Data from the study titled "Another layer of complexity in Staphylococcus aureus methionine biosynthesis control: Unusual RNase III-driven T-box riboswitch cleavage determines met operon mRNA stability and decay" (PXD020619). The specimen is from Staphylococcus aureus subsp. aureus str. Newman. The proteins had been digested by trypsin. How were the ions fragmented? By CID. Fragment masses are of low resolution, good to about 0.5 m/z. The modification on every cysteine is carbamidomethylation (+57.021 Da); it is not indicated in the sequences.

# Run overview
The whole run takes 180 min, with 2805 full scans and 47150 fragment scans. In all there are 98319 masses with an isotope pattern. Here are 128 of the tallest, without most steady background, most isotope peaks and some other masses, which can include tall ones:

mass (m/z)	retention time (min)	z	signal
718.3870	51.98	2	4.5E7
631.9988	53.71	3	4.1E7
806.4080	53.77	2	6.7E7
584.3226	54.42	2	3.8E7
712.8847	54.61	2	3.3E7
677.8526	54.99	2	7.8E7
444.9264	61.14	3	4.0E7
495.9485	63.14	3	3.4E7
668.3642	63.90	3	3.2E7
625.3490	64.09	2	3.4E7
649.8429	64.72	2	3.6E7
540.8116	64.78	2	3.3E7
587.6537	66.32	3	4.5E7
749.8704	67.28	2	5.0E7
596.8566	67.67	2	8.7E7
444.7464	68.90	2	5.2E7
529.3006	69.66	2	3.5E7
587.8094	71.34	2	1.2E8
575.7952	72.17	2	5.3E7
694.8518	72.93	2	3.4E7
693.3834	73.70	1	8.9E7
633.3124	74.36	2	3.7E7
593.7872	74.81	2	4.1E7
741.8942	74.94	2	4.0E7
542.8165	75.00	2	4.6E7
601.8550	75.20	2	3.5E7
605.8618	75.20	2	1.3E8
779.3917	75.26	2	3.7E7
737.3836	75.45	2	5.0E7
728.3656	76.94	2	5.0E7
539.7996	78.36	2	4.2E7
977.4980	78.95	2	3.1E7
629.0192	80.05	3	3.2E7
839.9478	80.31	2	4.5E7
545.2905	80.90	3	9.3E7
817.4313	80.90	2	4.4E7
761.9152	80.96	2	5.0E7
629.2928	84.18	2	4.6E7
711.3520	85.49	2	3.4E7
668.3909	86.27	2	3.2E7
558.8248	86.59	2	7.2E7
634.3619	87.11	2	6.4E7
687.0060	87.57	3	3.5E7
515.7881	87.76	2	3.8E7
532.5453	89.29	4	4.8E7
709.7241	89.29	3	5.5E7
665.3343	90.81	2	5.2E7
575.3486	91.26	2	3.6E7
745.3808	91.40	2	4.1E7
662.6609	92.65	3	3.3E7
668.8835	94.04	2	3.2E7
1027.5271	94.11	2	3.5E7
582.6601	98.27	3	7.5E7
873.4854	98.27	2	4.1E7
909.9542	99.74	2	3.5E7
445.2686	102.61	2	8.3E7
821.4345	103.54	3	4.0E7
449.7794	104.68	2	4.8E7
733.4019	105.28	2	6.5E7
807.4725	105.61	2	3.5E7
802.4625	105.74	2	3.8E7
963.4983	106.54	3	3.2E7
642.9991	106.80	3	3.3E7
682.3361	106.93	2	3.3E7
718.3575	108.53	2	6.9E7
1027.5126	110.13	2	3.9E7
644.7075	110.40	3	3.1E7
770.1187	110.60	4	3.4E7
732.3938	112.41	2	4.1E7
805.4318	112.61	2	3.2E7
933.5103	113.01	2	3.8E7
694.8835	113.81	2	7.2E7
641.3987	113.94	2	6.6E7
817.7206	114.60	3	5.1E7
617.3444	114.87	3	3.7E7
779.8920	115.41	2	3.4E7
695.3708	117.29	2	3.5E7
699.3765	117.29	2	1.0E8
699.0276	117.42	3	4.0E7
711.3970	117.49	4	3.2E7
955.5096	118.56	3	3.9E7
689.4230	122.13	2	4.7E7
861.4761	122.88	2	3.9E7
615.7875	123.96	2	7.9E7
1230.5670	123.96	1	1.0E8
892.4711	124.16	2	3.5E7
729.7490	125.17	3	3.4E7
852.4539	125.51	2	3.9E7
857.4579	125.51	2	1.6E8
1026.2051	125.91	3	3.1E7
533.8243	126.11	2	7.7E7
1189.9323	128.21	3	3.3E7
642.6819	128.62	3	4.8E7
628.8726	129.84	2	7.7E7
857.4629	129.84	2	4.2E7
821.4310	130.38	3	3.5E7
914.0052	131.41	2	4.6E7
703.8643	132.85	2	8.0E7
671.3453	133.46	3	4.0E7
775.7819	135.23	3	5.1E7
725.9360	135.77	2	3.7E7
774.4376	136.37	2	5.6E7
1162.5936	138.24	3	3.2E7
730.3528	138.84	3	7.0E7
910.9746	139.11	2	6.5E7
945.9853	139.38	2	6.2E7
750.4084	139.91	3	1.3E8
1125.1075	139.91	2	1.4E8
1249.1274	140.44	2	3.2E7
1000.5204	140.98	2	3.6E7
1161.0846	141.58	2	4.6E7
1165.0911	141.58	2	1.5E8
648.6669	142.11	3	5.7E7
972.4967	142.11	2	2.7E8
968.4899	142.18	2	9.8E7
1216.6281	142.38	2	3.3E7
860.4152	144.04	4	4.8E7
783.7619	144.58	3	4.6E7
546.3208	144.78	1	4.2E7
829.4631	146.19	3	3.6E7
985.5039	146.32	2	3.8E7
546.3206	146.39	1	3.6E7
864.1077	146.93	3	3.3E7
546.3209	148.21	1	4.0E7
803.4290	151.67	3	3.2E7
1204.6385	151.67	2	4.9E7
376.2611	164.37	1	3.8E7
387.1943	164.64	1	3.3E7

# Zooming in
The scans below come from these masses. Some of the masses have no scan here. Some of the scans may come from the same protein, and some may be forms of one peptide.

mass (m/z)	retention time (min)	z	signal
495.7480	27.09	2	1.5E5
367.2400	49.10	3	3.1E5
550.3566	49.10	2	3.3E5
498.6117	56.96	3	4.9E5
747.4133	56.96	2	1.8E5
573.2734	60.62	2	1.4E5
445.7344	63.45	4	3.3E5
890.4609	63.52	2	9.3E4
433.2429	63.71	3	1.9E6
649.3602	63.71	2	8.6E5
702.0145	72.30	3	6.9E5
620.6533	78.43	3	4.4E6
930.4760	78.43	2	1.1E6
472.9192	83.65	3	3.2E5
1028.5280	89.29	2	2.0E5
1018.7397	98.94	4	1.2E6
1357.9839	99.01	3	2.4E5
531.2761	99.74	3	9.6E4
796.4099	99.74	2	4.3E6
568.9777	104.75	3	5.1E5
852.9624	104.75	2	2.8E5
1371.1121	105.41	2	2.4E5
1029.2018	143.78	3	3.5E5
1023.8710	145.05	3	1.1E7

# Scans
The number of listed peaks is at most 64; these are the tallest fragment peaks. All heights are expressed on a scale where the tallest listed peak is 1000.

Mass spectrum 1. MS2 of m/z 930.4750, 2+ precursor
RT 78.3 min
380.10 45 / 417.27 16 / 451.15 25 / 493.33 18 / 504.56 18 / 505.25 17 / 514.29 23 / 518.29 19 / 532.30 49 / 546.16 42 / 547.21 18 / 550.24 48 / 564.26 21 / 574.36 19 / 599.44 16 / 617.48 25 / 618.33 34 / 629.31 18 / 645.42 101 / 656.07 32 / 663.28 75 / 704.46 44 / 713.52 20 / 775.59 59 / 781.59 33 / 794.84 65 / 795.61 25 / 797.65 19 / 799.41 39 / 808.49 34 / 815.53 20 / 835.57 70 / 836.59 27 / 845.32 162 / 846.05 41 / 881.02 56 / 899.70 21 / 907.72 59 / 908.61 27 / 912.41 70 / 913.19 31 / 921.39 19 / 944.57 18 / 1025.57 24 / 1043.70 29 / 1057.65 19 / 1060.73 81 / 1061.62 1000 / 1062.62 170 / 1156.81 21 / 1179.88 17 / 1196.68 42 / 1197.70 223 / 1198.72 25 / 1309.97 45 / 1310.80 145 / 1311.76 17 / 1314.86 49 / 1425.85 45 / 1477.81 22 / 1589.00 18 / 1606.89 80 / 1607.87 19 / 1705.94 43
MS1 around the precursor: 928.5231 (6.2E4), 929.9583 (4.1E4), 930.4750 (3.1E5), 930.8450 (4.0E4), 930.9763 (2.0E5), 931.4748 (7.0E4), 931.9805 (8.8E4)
Possible identities:
1) VATYDLK[Label:13C(6)15N(2)]PEMSAYEVK[Label:13C(6)15N(2)]: confident
Ion assignments:
y_5: 617.48
y_6: 704.46
y_7: 835.57
y_9: 1061.62
y_10: 1197.70
y_11: 1310.80
y_11++: 656.07
y_12: 1425.85
y_15++: 881.02
b_5: 550.24
b_7: 799.41
b_9: 1025.57
b_10: 1156.81
b_12: 1314.86
b_13: 1477.81
b_14: 1606.89
b_15: 1705.94
y_9-H2O: 1043.70
b_4-H2O: 417.27
b_5-H2O: 532.30
b_6-H2O: 645.42
b_7-H2O: 781.59
y_14++ or b_15-NH3++: 845.32
y_7 isotope: 836.59
y_9 isotope: 1062.62
y_10 isotope: 1198.72
y_11 isotope: 1311.76
b_14 isotope: 1607.87

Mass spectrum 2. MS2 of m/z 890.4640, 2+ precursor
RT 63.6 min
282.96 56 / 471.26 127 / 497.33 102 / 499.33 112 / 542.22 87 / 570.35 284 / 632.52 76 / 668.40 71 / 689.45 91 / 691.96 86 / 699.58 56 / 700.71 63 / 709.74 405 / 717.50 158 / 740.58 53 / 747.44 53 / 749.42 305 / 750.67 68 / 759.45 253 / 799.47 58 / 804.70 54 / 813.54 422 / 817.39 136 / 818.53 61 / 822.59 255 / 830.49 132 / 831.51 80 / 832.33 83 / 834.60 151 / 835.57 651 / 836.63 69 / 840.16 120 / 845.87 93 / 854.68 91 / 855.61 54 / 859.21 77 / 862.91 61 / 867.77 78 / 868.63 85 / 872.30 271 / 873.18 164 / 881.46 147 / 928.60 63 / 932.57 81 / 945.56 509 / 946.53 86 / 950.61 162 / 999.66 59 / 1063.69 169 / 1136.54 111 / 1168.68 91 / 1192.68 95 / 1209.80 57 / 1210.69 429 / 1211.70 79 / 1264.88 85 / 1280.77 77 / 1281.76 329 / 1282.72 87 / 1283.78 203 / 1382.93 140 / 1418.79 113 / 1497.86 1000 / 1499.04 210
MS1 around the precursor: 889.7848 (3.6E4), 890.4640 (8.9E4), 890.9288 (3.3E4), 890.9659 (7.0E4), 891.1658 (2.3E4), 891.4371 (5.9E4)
Possible identities:
1) VYVHAFLDGR[Label:13C(6)15N(4)]DVDQK[Label:13C(6)15N(2)]: confident
Ion assignments:
y_4: 497.33
y_7: 835.57
y_8: 950.61
y_9: 1063.69
y_10: 1210.69
y_11: 1281.76
y_12: 1418.79
y_12++: 709.74
y_13++: 759.45
b_4: 499.33
b_5: 570.35
b_6: 717.50
b_7: 830.49
b_8: 945.56
b_10: 1168.68
b_11: 1283.78
b_12: 1382.93
b_12++: 691.96
b_13: 1497.86
b_13++: 749.42
b_14++: 813.54
y_8-H2O: 932.57
y_10-H2O: 1192.68
y_11-H2O++: 632.52
y_13-H2O++: 750.67
b_6-H2O: 699.58
b_8-NH3: 928.60
a_6: 689.45
precursor-H2O++: 881.46
b_7 isotope: 831.51
y_7 isotope: 836.63
b_8 isotope: 946.53
y_10 isotope: 1211.70
y_11 isotope: 1282.72
b_13 isotope: 1499.04

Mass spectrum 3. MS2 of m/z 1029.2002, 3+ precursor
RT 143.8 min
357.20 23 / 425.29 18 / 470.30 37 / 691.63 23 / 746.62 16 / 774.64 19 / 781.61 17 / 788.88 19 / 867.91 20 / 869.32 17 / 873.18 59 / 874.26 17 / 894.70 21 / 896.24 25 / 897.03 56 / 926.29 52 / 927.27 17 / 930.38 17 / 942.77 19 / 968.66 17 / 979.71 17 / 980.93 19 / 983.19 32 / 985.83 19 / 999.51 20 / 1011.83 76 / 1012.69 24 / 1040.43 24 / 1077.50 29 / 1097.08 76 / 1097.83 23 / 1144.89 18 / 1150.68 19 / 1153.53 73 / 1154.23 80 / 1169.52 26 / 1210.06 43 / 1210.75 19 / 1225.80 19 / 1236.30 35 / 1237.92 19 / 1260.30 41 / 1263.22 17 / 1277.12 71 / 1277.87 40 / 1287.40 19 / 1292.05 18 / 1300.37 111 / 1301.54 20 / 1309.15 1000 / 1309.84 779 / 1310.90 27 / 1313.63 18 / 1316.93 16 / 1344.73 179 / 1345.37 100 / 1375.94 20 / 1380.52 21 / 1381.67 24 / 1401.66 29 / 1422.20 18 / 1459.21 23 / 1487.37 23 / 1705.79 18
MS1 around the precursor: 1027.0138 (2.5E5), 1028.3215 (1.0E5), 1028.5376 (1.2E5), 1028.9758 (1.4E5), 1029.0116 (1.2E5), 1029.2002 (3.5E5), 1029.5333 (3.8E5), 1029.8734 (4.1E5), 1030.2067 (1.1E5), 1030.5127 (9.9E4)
Possible identities:
1) LGDLAPTLLDLLNVEQPEDM[Oxidation]TGESLIK[Label:13C(6)15N(2)]H: probable
Ion assignments:
y_12: 1380.52
y_16++: 926.29
y_22++: 1260.30
y_23++: 1309.15
b_5: 470.30
b_9: 894.70
b_20++: 1097.83

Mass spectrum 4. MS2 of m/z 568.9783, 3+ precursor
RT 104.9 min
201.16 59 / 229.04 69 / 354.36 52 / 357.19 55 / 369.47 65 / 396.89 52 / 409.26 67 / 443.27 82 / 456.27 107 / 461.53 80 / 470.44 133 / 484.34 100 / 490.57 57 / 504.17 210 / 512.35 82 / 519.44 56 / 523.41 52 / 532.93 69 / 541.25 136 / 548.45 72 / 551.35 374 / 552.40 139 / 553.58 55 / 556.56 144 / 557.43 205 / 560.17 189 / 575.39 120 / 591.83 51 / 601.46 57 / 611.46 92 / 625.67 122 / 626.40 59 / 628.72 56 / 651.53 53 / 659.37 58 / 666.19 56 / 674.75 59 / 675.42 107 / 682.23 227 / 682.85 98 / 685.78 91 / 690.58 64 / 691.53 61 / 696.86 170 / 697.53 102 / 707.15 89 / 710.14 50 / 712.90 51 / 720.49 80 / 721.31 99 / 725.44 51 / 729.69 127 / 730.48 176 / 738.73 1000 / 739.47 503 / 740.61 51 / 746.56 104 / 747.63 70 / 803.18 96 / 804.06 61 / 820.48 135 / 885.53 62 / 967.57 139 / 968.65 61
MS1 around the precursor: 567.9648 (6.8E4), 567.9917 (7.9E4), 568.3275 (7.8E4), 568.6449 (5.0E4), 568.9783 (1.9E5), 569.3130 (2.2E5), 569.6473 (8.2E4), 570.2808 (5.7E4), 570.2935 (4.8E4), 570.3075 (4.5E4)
Possible identities:
1) VEQVK[Label:13C(6)15N(2)]DLFYATFTK[Label:13C(6)15N(2)]: confident
Ion assignments:
y_5: 575.39
y_7: 885.53
y_7++: 443.27
y_10++: 625.67
y_12++: 738.73
b_3: 357.19
b_4: 456.27
b_6++: 354.36
b_7: 820.48
b_8: 967.57
b_8++: 484.34
b_10++: 601.46
b_12++: 725.44
y_6-H2O: 720.49
a_2: 201.16
b_8 isotope: 968.65

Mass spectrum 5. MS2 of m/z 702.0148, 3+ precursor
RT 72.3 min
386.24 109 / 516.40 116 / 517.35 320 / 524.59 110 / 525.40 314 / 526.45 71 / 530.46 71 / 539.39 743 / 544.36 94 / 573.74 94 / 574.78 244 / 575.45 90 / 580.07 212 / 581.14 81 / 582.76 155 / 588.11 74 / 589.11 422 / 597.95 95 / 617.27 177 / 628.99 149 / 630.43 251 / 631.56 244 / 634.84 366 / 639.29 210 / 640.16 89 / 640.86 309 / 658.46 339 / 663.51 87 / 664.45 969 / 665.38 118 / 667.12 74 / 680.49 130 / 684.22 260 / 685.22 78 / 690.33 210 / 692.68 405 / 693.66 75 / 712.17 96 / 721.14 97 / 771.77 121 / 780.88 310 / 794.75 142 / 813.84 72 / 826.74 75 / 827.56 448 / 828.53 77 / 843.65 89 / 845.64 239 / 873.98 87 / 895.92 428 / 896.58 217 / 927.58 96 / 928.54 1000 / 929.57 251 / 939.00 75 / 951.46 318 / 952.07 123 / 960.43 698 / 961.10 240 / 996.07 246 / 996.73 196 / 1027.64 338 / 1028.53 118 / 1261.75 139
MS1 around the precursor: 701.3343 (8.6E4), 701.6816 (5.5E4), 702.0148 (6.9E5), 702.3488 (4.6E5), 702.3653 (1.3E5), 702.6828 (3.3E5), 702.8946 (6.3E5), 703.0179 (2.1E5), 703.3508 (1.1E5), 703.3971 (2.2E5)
Possible identities:
1) IAETEK[Label:13C(6)15N(2)]YPHVTYFMSGGR[Label:13C(6)15N(4)]: confident
Ion assignments:
y_4: 386.24
y_5: 517.35
y_6: 664.45
y_7: 827.56
y_8: 928.54
y_9: 1027.64
y_10++: 582.76
y_11: 1261.75
y_13++: 780.88
y_14++: 845.64
y_15++: 895.92
y_15+++: 597.95
y_17++: 996.07
b_5: 544.36
b_6: 680.49
b_7: 843.65
b_9++: 539.39
b_10++: 589.11
b_12++: 721.14
b_13++: 794.75
b_6-NH3: 663.51
b_9-H2O++: 530.46
b_10-H2O++: 580.07
b_11-H2O++: 630.43
b_12-H2O++: 712.17
a_5: 516.40
y_16+++ or b_17+++: 640.86
y_16++ or b_17++: 960.43
y_6 isotope: 665.38
y_7 isotope: 828.53
y_8 isotope: 929.57
y_9 isotope: 1028.53

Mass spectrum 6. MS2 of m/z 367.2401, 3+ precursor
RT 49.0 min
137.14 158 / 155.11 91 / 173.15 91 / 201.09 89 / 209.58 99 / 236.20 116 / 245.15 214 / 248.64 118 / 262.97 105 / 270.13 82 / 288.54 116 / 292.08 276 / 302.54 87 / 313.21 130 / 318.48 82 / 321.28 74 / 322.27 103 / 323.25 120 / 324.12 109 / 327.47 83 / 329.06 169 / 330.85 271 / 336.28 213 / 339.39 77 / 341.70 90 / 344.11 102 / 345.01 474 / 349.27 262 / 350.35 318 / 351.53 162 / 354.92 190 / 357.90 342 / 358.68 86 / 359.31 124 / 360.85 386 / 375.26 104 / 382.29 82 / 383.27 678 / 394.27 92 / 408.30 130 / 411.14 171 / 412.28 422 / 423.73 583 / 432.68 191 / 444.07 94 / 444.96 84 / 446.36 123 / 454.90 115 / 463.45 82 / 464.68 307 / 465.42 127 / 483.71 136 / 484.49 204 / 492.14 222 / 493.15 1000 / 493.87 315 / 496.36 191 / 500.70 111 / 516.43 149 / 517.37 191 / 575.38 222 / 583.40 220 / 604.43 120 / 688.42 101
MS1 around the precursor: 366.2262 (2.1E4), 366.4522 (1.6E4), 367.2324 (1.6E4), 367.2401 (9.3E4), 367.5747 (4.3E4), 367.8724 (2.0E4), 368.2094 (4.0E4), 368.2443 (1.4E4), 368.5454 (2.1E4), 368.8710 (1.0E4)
Possible identities:
1) VK[Label:13C(6)15N(2)]PIASIIDK[Label:13C(6)15N(2)]: confident
Ion assignments:
y_1: 155.11
y_2: 270.13
y_3: 383.27
y_4: 496.36
y_5: 583.40
b_2: 236.20
b_4: 446.36
b_5: 517.37
b_6: 604.43
b_7++: 359.31
b_7-H2O++: 350.35

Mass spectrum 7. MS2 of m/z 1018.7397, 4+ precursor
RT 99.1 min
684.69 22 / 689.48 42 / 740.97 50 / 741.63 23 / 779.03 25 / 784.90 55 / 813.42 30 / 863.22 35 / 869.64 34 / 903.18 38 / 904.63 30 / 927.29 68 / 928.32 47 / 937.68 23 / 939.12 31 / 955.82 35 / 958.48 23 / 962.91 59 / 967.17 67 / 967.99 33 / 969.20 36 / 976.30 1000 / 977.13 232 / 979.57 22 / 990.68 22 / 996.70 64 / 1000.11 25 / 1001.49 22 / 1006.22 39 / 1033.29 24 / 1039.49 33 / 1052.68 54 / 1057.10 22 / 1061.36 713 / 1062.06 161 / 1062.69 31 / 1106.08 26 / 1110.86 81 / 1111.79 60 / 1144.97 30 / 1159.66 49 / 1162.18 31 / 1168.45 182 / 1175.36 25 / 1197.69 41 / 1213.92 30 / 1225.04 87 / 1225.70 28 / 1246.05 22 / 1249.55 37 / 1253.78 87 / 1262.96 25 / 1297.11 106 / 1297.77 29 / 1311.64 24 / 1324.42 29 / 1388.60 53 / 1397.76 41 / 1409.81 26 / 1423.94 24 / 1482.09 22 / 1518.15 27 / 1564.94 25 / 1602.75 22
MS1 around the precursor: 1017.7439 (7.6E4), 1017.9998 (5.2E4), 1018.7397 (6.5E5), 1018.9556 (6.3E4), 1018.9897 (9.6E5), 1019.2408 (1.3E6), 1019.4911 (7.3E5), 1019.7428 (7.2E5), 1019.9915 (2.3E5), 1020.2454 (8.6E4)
Possible identities:
1) YYNK[Label:13C(6)15N(2)]YPTTQIEASGLDVGLPEGQMGNSEVGHMNIGAGR[Label:13C(6)15N(4)]: probable
Ion assignments:
y_19++: 976.30
y_22++: 1110.86
y_23++: 1168.45
y_24++: 1225.04
b_8: 1039.49
y_21++ or b_19++: 1061.36

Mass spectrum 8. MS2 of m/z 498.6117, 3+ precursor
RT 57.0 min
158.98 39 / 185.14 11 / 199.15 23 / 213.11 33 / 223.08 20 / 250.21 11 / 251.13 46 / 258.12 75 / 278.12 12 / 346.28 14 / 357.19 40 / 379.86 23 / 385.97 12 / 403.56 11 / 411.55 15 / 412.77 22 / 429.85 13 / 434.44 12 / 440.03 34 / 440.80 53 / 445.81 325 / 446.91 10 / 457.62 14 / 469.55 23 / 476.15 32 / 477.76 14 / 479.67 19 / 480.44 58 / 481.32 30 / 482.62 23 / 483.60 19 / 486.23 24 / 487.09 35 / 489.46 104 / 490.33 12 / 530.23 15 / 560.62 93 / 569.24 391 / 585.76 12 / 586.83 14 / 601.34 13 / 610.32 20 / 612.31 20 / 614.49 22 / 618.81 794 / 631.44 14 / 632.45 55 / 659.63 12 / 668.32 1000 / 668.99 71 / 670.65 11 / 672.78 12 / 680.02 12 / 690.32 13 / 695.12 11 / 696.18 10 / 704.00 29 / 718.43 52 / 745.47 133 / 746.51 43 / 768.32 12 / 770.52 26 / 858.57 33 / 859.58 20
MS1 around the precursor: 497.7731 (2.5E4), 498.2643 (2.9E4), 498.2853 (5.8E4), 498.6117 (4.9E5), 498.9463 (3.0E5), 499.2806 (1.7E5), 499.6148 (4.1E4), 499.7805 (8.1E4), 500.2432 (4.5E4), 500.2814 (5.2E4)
Possible identities:
1) SAVVQEGQNFLK[Label:13C(6)15N(2)]R[Label:13C(6)15N(4)]: confident
Ion assignments:
y_7++: 440.80
y_9++: 569.24
y_10++: 618.81
y_11++: 668.32
y_11+++: 445.81
y_12++: 704.00
b_2: 158.98
b_3: 258.12
b_4: 357.19
y_9-H2O++ or y_9-NH3++: 560.62

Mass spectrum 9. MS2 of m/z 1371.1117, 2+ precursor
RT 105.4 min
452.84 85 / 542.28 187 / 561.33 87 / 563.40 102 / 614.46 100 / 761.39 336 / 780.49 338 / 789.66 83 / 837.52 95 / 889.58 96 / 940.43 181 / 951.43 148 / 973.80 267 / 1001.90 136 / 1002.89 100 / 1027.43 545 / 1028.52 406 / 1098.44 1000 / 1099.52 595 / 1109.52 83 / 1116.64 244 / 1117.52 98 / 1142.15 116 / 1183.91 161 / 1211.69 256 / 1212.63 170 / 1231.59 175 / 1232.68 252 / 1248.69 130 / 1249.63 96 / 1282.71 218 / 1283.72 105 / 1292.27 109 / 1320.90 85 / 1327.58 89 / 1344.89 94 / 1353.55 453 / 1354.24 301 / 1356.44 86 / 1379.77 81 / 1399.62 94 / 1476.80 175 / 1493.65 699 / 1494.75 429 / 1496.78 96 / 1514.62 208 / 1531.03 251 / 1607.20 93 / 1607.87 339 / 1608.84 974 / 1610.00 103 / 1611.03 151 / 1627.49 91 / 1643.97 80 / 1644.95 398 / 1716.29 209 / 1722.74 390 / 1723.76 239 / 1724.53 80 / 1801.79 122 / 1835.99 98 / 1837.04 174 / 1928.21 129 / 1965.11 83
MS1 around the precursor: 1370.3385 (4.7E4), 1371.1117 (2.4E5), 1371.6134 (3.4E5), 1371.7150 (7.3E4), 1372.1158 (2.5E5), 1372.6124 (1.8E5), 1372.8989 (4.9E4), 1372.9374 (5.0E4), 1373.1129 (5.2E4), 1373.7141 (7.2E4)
Possible identities:
1) QSLMGGGFQIDNPNAIASCGCGSSFR[Label:13C(6)15N(4)]: probable
Ion assignments:
y_5: 563.40
y_7: 780.49
y_8: 940.43
y_9: 1027.43
y_10: 1098.44
y_11: 1211.69
y_12: 1282.71
y_14: 1493.65
y_15: 1607.87
y_16: 1722.74
y_17: 1835.99
b_12: 1248.69
b_15: 1531.03
b_16: 1643.97
b_18: 1801.79
y_13-NH3: 1379.77
y_14-NH3: 1476.80
b_7-NH3: 614.46
b_8-NH3: 761.39
b_9-NH3: 889.58
b_11-H2O: 1116.64
b_12-NH3: 1231.59
b_13-H2O: 1327.58
y_9 isotope: 1028.52
y_10 isotope: 1099.52
y_11 isotope: 1212.63
b_12 isotope: 1249.63
y_12 isotope: 1283.72
y_14 isotope: 1494.75
y_16 isotope: 1723.76

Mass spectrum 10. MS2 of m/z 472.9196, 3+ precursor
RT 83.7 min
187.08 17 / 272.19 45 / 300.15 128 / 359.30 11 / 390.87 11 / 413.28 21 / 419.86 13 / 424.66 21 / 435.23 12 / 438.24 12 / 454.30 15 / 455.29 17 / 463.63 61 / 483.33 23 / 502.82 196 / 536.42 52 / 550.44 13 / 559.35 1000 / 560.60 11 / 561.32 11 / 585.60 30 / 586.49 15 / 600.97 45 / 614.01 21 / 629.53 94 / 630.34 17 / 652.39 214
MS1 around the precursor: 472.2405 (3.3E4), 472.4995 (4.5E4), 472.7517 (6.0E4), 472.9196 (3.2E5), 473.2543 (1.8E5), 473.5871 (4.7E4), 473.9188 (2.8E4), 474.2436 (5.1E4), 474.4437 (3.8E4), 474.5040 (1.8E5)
Possible identities:
1) IWLGVWEHNPR[Label:13C(6)15N(4)]: probable
Ion assignments:
y_6++: 424.66
y_8++: 502.82
y_9++: 559.35
y_10++: 652.39
b_2: 300.15
b_3: 413.28
a_2: 272.19

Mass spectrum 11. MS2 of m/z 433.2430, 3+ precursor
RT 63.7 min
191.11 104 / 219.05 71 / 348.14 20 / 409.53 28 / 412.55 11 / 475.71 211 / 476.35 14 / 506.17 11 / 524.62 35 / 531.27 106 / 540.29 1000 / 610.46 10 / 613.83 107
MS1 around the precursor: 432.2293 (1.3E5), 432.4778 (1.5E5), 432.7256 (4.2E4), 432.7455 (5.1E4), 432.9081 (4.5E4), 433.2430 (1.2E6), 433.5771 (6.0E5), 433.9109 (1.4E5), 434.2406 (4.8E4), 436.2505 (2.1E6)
Possible identities:
1) AFEGFK[Label:13C(6)15N(2)]VEQVK[Label:13C(6)15N(2)]: probable
Ion assignments:
y_5: 610.46
y_8++: 475.71
y_9++: 540.29
y_10++: 613.83
y_10+++: 409.53
b_2: 219.05
b_3: 348.14
y_9-H2O++: 531.27
a_2: 191.11

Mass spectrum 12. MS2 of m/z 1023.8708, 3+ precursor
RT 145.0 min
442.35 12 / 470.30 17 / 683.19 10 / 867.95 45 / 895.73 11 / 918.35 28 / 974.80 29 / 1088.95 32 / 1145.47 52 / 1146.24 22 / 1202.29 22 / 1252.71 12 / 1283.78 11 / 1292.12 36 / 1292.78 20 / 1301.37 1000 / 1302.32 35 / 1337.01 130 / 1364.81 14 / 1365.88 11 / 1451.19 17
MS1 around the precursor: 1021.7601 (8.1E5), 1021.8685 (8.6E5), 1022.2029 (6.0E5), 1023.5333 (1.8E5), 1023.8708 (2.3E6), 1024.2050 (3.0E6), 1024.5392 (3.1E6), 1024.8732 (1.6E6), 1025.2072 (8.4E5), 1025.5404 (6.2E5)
Possible identities:
1) LGDLAPTLLDLLNVEQPEDMTGESLIK[Label:13C(6)15N(2)]H: possible
Ion assignments:
y_16++: 918.35
y_17++: 974.80
y_19++: 1088.95
y_20++: 1145.47
b_5: 470.30

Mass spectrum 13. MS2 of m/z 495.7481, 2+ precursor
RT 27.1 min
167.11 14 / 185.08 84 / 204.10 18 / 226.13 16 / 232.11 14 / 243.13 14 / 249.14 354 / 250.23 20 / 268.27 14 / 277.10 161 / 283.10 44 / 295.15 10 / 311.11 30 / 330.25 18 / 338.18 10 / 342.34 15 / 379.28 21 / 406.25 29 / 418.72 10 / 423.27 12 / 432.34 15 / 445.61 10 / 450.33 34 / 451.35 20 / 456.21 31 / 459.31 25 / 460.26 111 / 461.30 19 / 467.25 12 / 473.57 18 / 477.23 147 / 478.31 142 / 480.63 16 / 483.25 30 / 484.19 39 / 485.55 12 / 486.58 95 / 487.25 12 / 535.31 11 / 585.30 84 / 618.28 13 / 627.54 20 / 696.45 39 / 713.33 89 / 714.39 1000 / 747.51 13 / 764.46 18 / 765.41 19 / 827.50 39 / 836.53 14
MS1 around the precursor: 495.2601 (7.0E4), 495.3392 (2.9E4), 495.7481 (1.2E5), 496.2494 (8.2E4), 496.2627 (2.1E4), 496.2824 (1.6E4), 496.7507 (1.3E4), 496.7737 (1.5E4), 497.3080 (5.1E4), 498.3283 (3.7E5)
Possible identities:
1) YIEETEAK[Label:13C(6)15N(2)]: confident
Ion assignments:
y_4: 456.21
y_5: 585.30
y_6: 714.39
y_7: 827.50
b_2: 277.10
b_3: 406.25
y_6-H2O: 696.45
a_2: 249.14
precursor-H2O++: 486.58

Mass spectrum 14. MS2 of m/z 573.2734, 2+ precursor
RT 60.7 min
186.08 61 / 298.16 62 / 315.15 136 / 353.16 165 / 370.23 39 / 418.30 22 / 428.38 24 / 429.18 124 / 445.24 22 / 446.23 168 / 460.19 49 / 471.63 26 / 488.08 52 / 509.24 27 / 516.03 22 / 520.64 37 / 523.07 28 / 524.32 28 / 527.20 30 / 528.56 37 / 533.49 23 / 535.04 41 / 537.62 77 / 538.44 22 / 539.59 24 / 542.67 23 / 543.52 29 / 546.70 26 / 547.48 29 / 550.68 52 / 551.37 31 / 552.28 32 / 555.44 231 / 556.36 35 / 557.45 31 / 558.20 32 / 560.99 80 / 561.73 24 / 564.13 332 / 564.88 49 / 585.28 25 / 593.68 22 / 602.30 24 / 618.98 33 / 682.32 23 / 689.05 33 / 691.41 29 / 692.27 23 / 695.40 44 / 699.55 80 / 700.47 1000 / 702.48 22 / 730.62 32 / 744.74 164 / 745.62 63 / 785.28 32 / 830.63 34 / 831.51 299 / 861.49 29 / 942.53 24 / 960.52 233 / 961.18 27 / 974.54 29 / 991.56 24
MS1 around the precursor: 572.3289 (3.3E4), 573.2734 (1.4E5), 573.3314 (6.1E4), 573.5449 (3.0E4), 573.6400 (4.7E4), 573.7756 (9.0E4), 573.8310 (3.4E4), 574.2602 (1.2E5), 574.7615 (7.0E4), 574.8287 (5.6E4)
Possible identities:
1) ANEMPDGYLK[Label:13C(6)15N(2)]: confident
Ion assignments:
y_6: 700.47
y_7: 831.51
y_8: 960.52
b_2: 186.08
b_3: 315.15
b_4: 446.23
b_9: 991.56
y_5-H2O: 585.28
y_6-H2O: 682.32
y_8-H2O: 942.53
b_3-NH3: 298.16
b_4-NH3: 429.18
b_9-NH3: 974.54
a_4: 418.30
precursor-H2O++: 564.13

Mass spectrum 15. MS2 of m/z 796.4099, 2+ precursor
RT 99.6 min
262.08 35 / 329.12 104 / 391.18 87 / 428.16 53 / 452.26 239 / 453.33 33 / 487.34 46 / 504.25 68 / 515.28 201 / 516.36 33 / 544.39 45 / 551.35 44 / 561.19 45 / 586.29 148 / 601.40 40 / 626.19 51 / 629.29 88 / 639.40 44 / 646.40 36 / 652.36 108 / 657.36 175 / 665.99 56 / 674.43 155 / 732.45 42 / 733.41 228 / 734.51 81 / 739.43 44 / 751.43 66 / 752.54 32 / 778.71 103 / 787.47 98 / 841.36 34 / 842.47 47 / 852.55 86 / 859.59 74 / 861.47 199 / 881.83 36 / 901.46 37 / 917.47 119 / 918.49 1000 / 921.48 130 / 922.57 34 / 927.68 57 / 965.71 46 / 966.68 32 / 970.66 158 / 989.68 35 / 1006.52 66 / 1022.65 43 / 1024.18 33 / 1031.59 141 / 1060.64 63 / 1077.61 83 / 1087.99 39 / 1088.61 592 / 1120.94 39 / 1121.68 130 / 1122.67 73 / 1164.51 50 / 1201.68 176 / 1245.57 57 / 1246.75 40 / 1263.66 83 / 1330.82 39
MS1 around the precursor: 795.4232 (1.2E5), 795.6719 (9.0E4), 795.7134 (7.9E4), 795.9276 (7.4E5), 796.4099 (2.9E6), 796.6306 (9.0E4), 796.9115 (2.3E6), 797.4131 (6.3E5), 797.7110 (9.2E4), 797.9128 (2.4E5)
Possible identities:
1) FNELGIGQFASVSGR[Label:13C(6)15N(4)]: confident
Ion assignments:
y_3: 329.12
y_4: 428.16
y_5: 515.28
y_6: 586.29
y_7: 733.41
y_8: 861.47
y_9: 918.49
y_10: 1031.59
y_11: 1088.61
y_12: 1201.68
y_12++: 601.40
y_13: 1330.82
y_13++: 665.99
b_2: 262.08
b_3: 391.18
b_4: 504.25
b_5: 561.19
b_6: 674.43
b_8: 859.59
b_9: 1006.52
b_10: 1077.61
b_11: 1164.51
b_12: 1263.66
y_9-NH3: 901.46
b_4-NH3: 487.34
b_5-NH3: 544.39
b_6-NH3: 657.36
b_8-H2O: 841.36
b_8-NH3: 842.47
b_10-NH3: 1060.64
b_12-H2O: 1245.57
a_6: 646.40
precursor-H2O++: 787.47
y_7 isotope: 734.51

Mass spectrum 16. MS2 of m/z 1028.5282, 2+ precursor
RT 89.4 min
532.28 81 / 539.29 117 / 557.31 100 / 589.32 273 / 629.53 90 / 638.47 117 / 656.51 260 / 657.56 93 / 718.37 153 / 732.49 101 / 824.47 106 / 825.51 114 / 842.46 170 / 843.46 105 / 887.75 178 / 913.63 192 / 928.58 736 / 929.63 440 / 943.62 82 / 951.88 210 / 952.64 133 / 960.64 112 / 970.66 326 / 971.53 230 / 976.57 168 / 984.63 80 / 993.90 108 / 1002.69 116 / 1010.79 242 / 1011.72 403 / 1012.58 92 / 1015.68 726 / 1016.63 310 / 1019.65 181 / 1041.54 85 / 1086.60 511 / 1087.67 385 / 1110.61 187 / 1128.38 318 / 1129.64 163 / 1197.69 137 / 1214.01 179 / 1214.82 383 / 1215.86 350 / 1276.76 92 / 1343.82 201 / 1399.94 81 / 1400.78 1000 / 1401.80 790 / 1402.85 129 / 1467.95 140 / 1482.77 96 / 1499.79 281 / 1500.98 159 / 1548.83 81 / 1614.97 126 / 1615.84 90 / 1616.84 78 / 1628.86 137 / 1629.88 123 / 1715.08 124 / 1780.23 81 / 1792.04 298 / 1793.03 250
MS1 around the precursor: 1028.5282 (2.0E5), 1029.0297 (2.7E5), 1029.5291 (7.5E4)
Possible identities:
1) K[Label:13C(6)15N(2)]QYEVGEQASPIEFVTGR[Label:13C(6)15N(4)]: confident
Ion assignments:
y_5: 589.32
y_6: 718.37
y_8: 928.58
y_9: 1015.68
y_10: 1086.60
y_11: 1214.82
y_12: 1343.82
y_13: 1400.78
y_14: 1499.79
y_15: 1628.86
y_16: 1792.04
y_17++: 960.64
b_4: 557.31
b_5: 656.51
b_7: 842.46
b_8: 970.66
b_9: 1041.54
b_13: 1467.95
b_14: 1614.97
y_14-NH3: 1482.77
b_4-H2O: 539.29
b_5-H2O: 638.47
b_7-H2O: 824.47
b_7-NH3: 825.51
b_10-H2O: 1110.61
y_11-NH3 or a_11: 1197.69
precursor-H2O++: 1019.65
b_5 isotope: 657.56
b_7 isotope: 843.46
y_8 isotope: 929.63
b_8 isotope: 971.53
y_9 isotope: 1016.63
y_10 isotope: 1087.67
y_11 isotope: 1215.86
y_13 isotope: 1401.80
y_14 isotope: 1500.98
b_14 isotope: 1615.84
y_15 isotope: 1629.88
y_16 isotope: 1793.03

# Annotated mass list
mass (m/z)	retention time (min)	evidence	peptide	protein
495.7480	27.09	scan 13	YIEETEAK[Label:13C(6)15N(2)]	gpmI
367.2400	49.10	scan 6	VK[Label:13C(6)15N(2)]PIASIIDK[Label:13C(6)15N(2)]	GTP diphosphokinase (A0A0H3KBW0)
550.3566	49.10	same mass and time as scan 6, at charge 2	VK[Label:13C(6)15N(2)]PIASIIDK[Label:13C(6)15N(2)]	GTP diphosphokinase (A0A0H3KBW0)
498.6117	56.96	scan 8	SAVVQEGQNFLK[Label:13C(6)15N(2)]R[Label:13C(6)15N(4)]	rocA
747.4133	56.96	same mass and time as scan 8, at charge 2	SAVVQEGQNFLK[Label:13C(6)15N(2)]R[Label:13C(6)15N(4)]	rocA
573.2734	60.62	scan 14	ANEMPDGYLK[Label:13C(6)15N(2)]	sufA
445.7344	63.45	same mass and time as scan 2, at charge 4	VYVHAFLDGR[Label:13C(6)15N(4)]DVDQK[Label:13C(6)15N(2)]	gpmI
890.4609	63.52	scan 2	VYVHAFLDGR[Label:13C(6)15N(4)]DVDQK[Label:13C(6)15N(2)]	gpmI
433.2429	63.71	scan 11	AFEGFK[Label:13C(6)15N(2)]VEQVK[Label:13C(6)15N(2)]	gpmI
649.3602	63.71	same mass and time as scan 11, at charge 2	AFEGFK[Label:13C(6)15N(2)]VEQVK[Label:13C(6)15N(2)]	gpmI
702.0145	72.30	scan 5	IAETEK[Label:13C(6)15N(2)]YPHVTYFMSGGR[Label:13C(6)15N(4)]	gpmI
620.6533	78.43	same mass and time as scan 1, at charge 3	VATYDLK[Label:13C(6)15N(2)]PEMSAYEVK[Label:13C(6)15N(2)]	gpmI
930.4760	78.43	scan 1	VATYDLK[Label:13C(6)15N(2)]PEMSAYEVK[Label:13C(6)15N(2)]	gpmI
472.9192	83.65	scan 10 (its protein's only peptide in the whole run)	IWLGVWEHNPR[Label:13C(6)15N(4)]	Acetyltransferase, GNAT family protein (A0A0H3KES1) (rests on one peptide)
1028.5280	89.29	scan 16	K[Label:13C(6)15N(2)]QYEVGEQASPIEFVTGR[Label:13C(6)15N(4)]	GTP diphosphokinase (A0A0H3KBW0)
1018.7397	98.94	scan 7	YYNK[Label:13C(6)15N(2)]YPTTQIEASGLDVGLPEGQMGNSEVGHMNIGAGR[Label:13C(6)15N(4)]	gpmI
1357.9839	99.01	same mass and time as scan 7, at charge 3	YYNK[Label:13C(6)15N(2)]YPTTQIEASGLDVGLPEGQMGNSEVGHMNIGAGR[Label:13C(6)15N(4)]	gpmI
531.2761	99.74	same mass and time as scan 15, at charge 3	FNELGIGQFASVSGR[Label:13C(6)15N(4)]	gpmI
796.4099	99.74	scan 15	FNELGIGQFASVSGR[Label:13C(6)15N(4)]	gpmI
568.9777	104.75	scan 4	VEQVK[Label:13C(6)15N(2)]DLFYATFTK[Label:13C(6)15N(2)]	gpmI
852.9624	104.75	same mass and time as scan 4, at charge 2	VEQVK[Label:13C(6)15N(2)]DLFYATFTK[Label:13C(6)15N(2)]	gpmI
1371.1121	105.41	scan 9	QSLMGGGFQIDNPNAIASCGCGSSFR[Label:13C(6)15N(4)]	sufA
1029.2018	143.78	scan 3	LGDLAPTLLDLLNVEQPEDM[Oxidation]TGESLIK[Label:13C(6)15N(2)]H	gpmI
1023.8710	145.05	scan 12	LGDLAPTLLDLLNVEQPEDMTGESLIK[Label:13C(6)15N(2)]H (uncertain)	gpmI, if the peptide is right

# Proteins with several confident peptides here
- Scans 1, 2, 3, 4, 5, 7, 11, 13 and 15: 9 peptides of 2,3-bisphosphoglycerate-independent phosphoglycerate mutase (gpmI, P64269). These scans cover residues 36-73, 144-158, 163-185, 272-291, 325-342, 359-374 and 478-505 of its 505 residues. Scan 12 may belong here too.
- Scans 6 and 16: 2 peptides of GTP diphosphokinase (NWMN_0876, A0A0H3KBW0). These scans cover residues 27-54 of its 211 residues.
- Scans 9 and 14: 2 peptides of Iron binding protein from the HesB_IscA_SufA family (sufA, A0A390C0L7). These scans cover residues 20-29 and 83-108 of its 119 residues.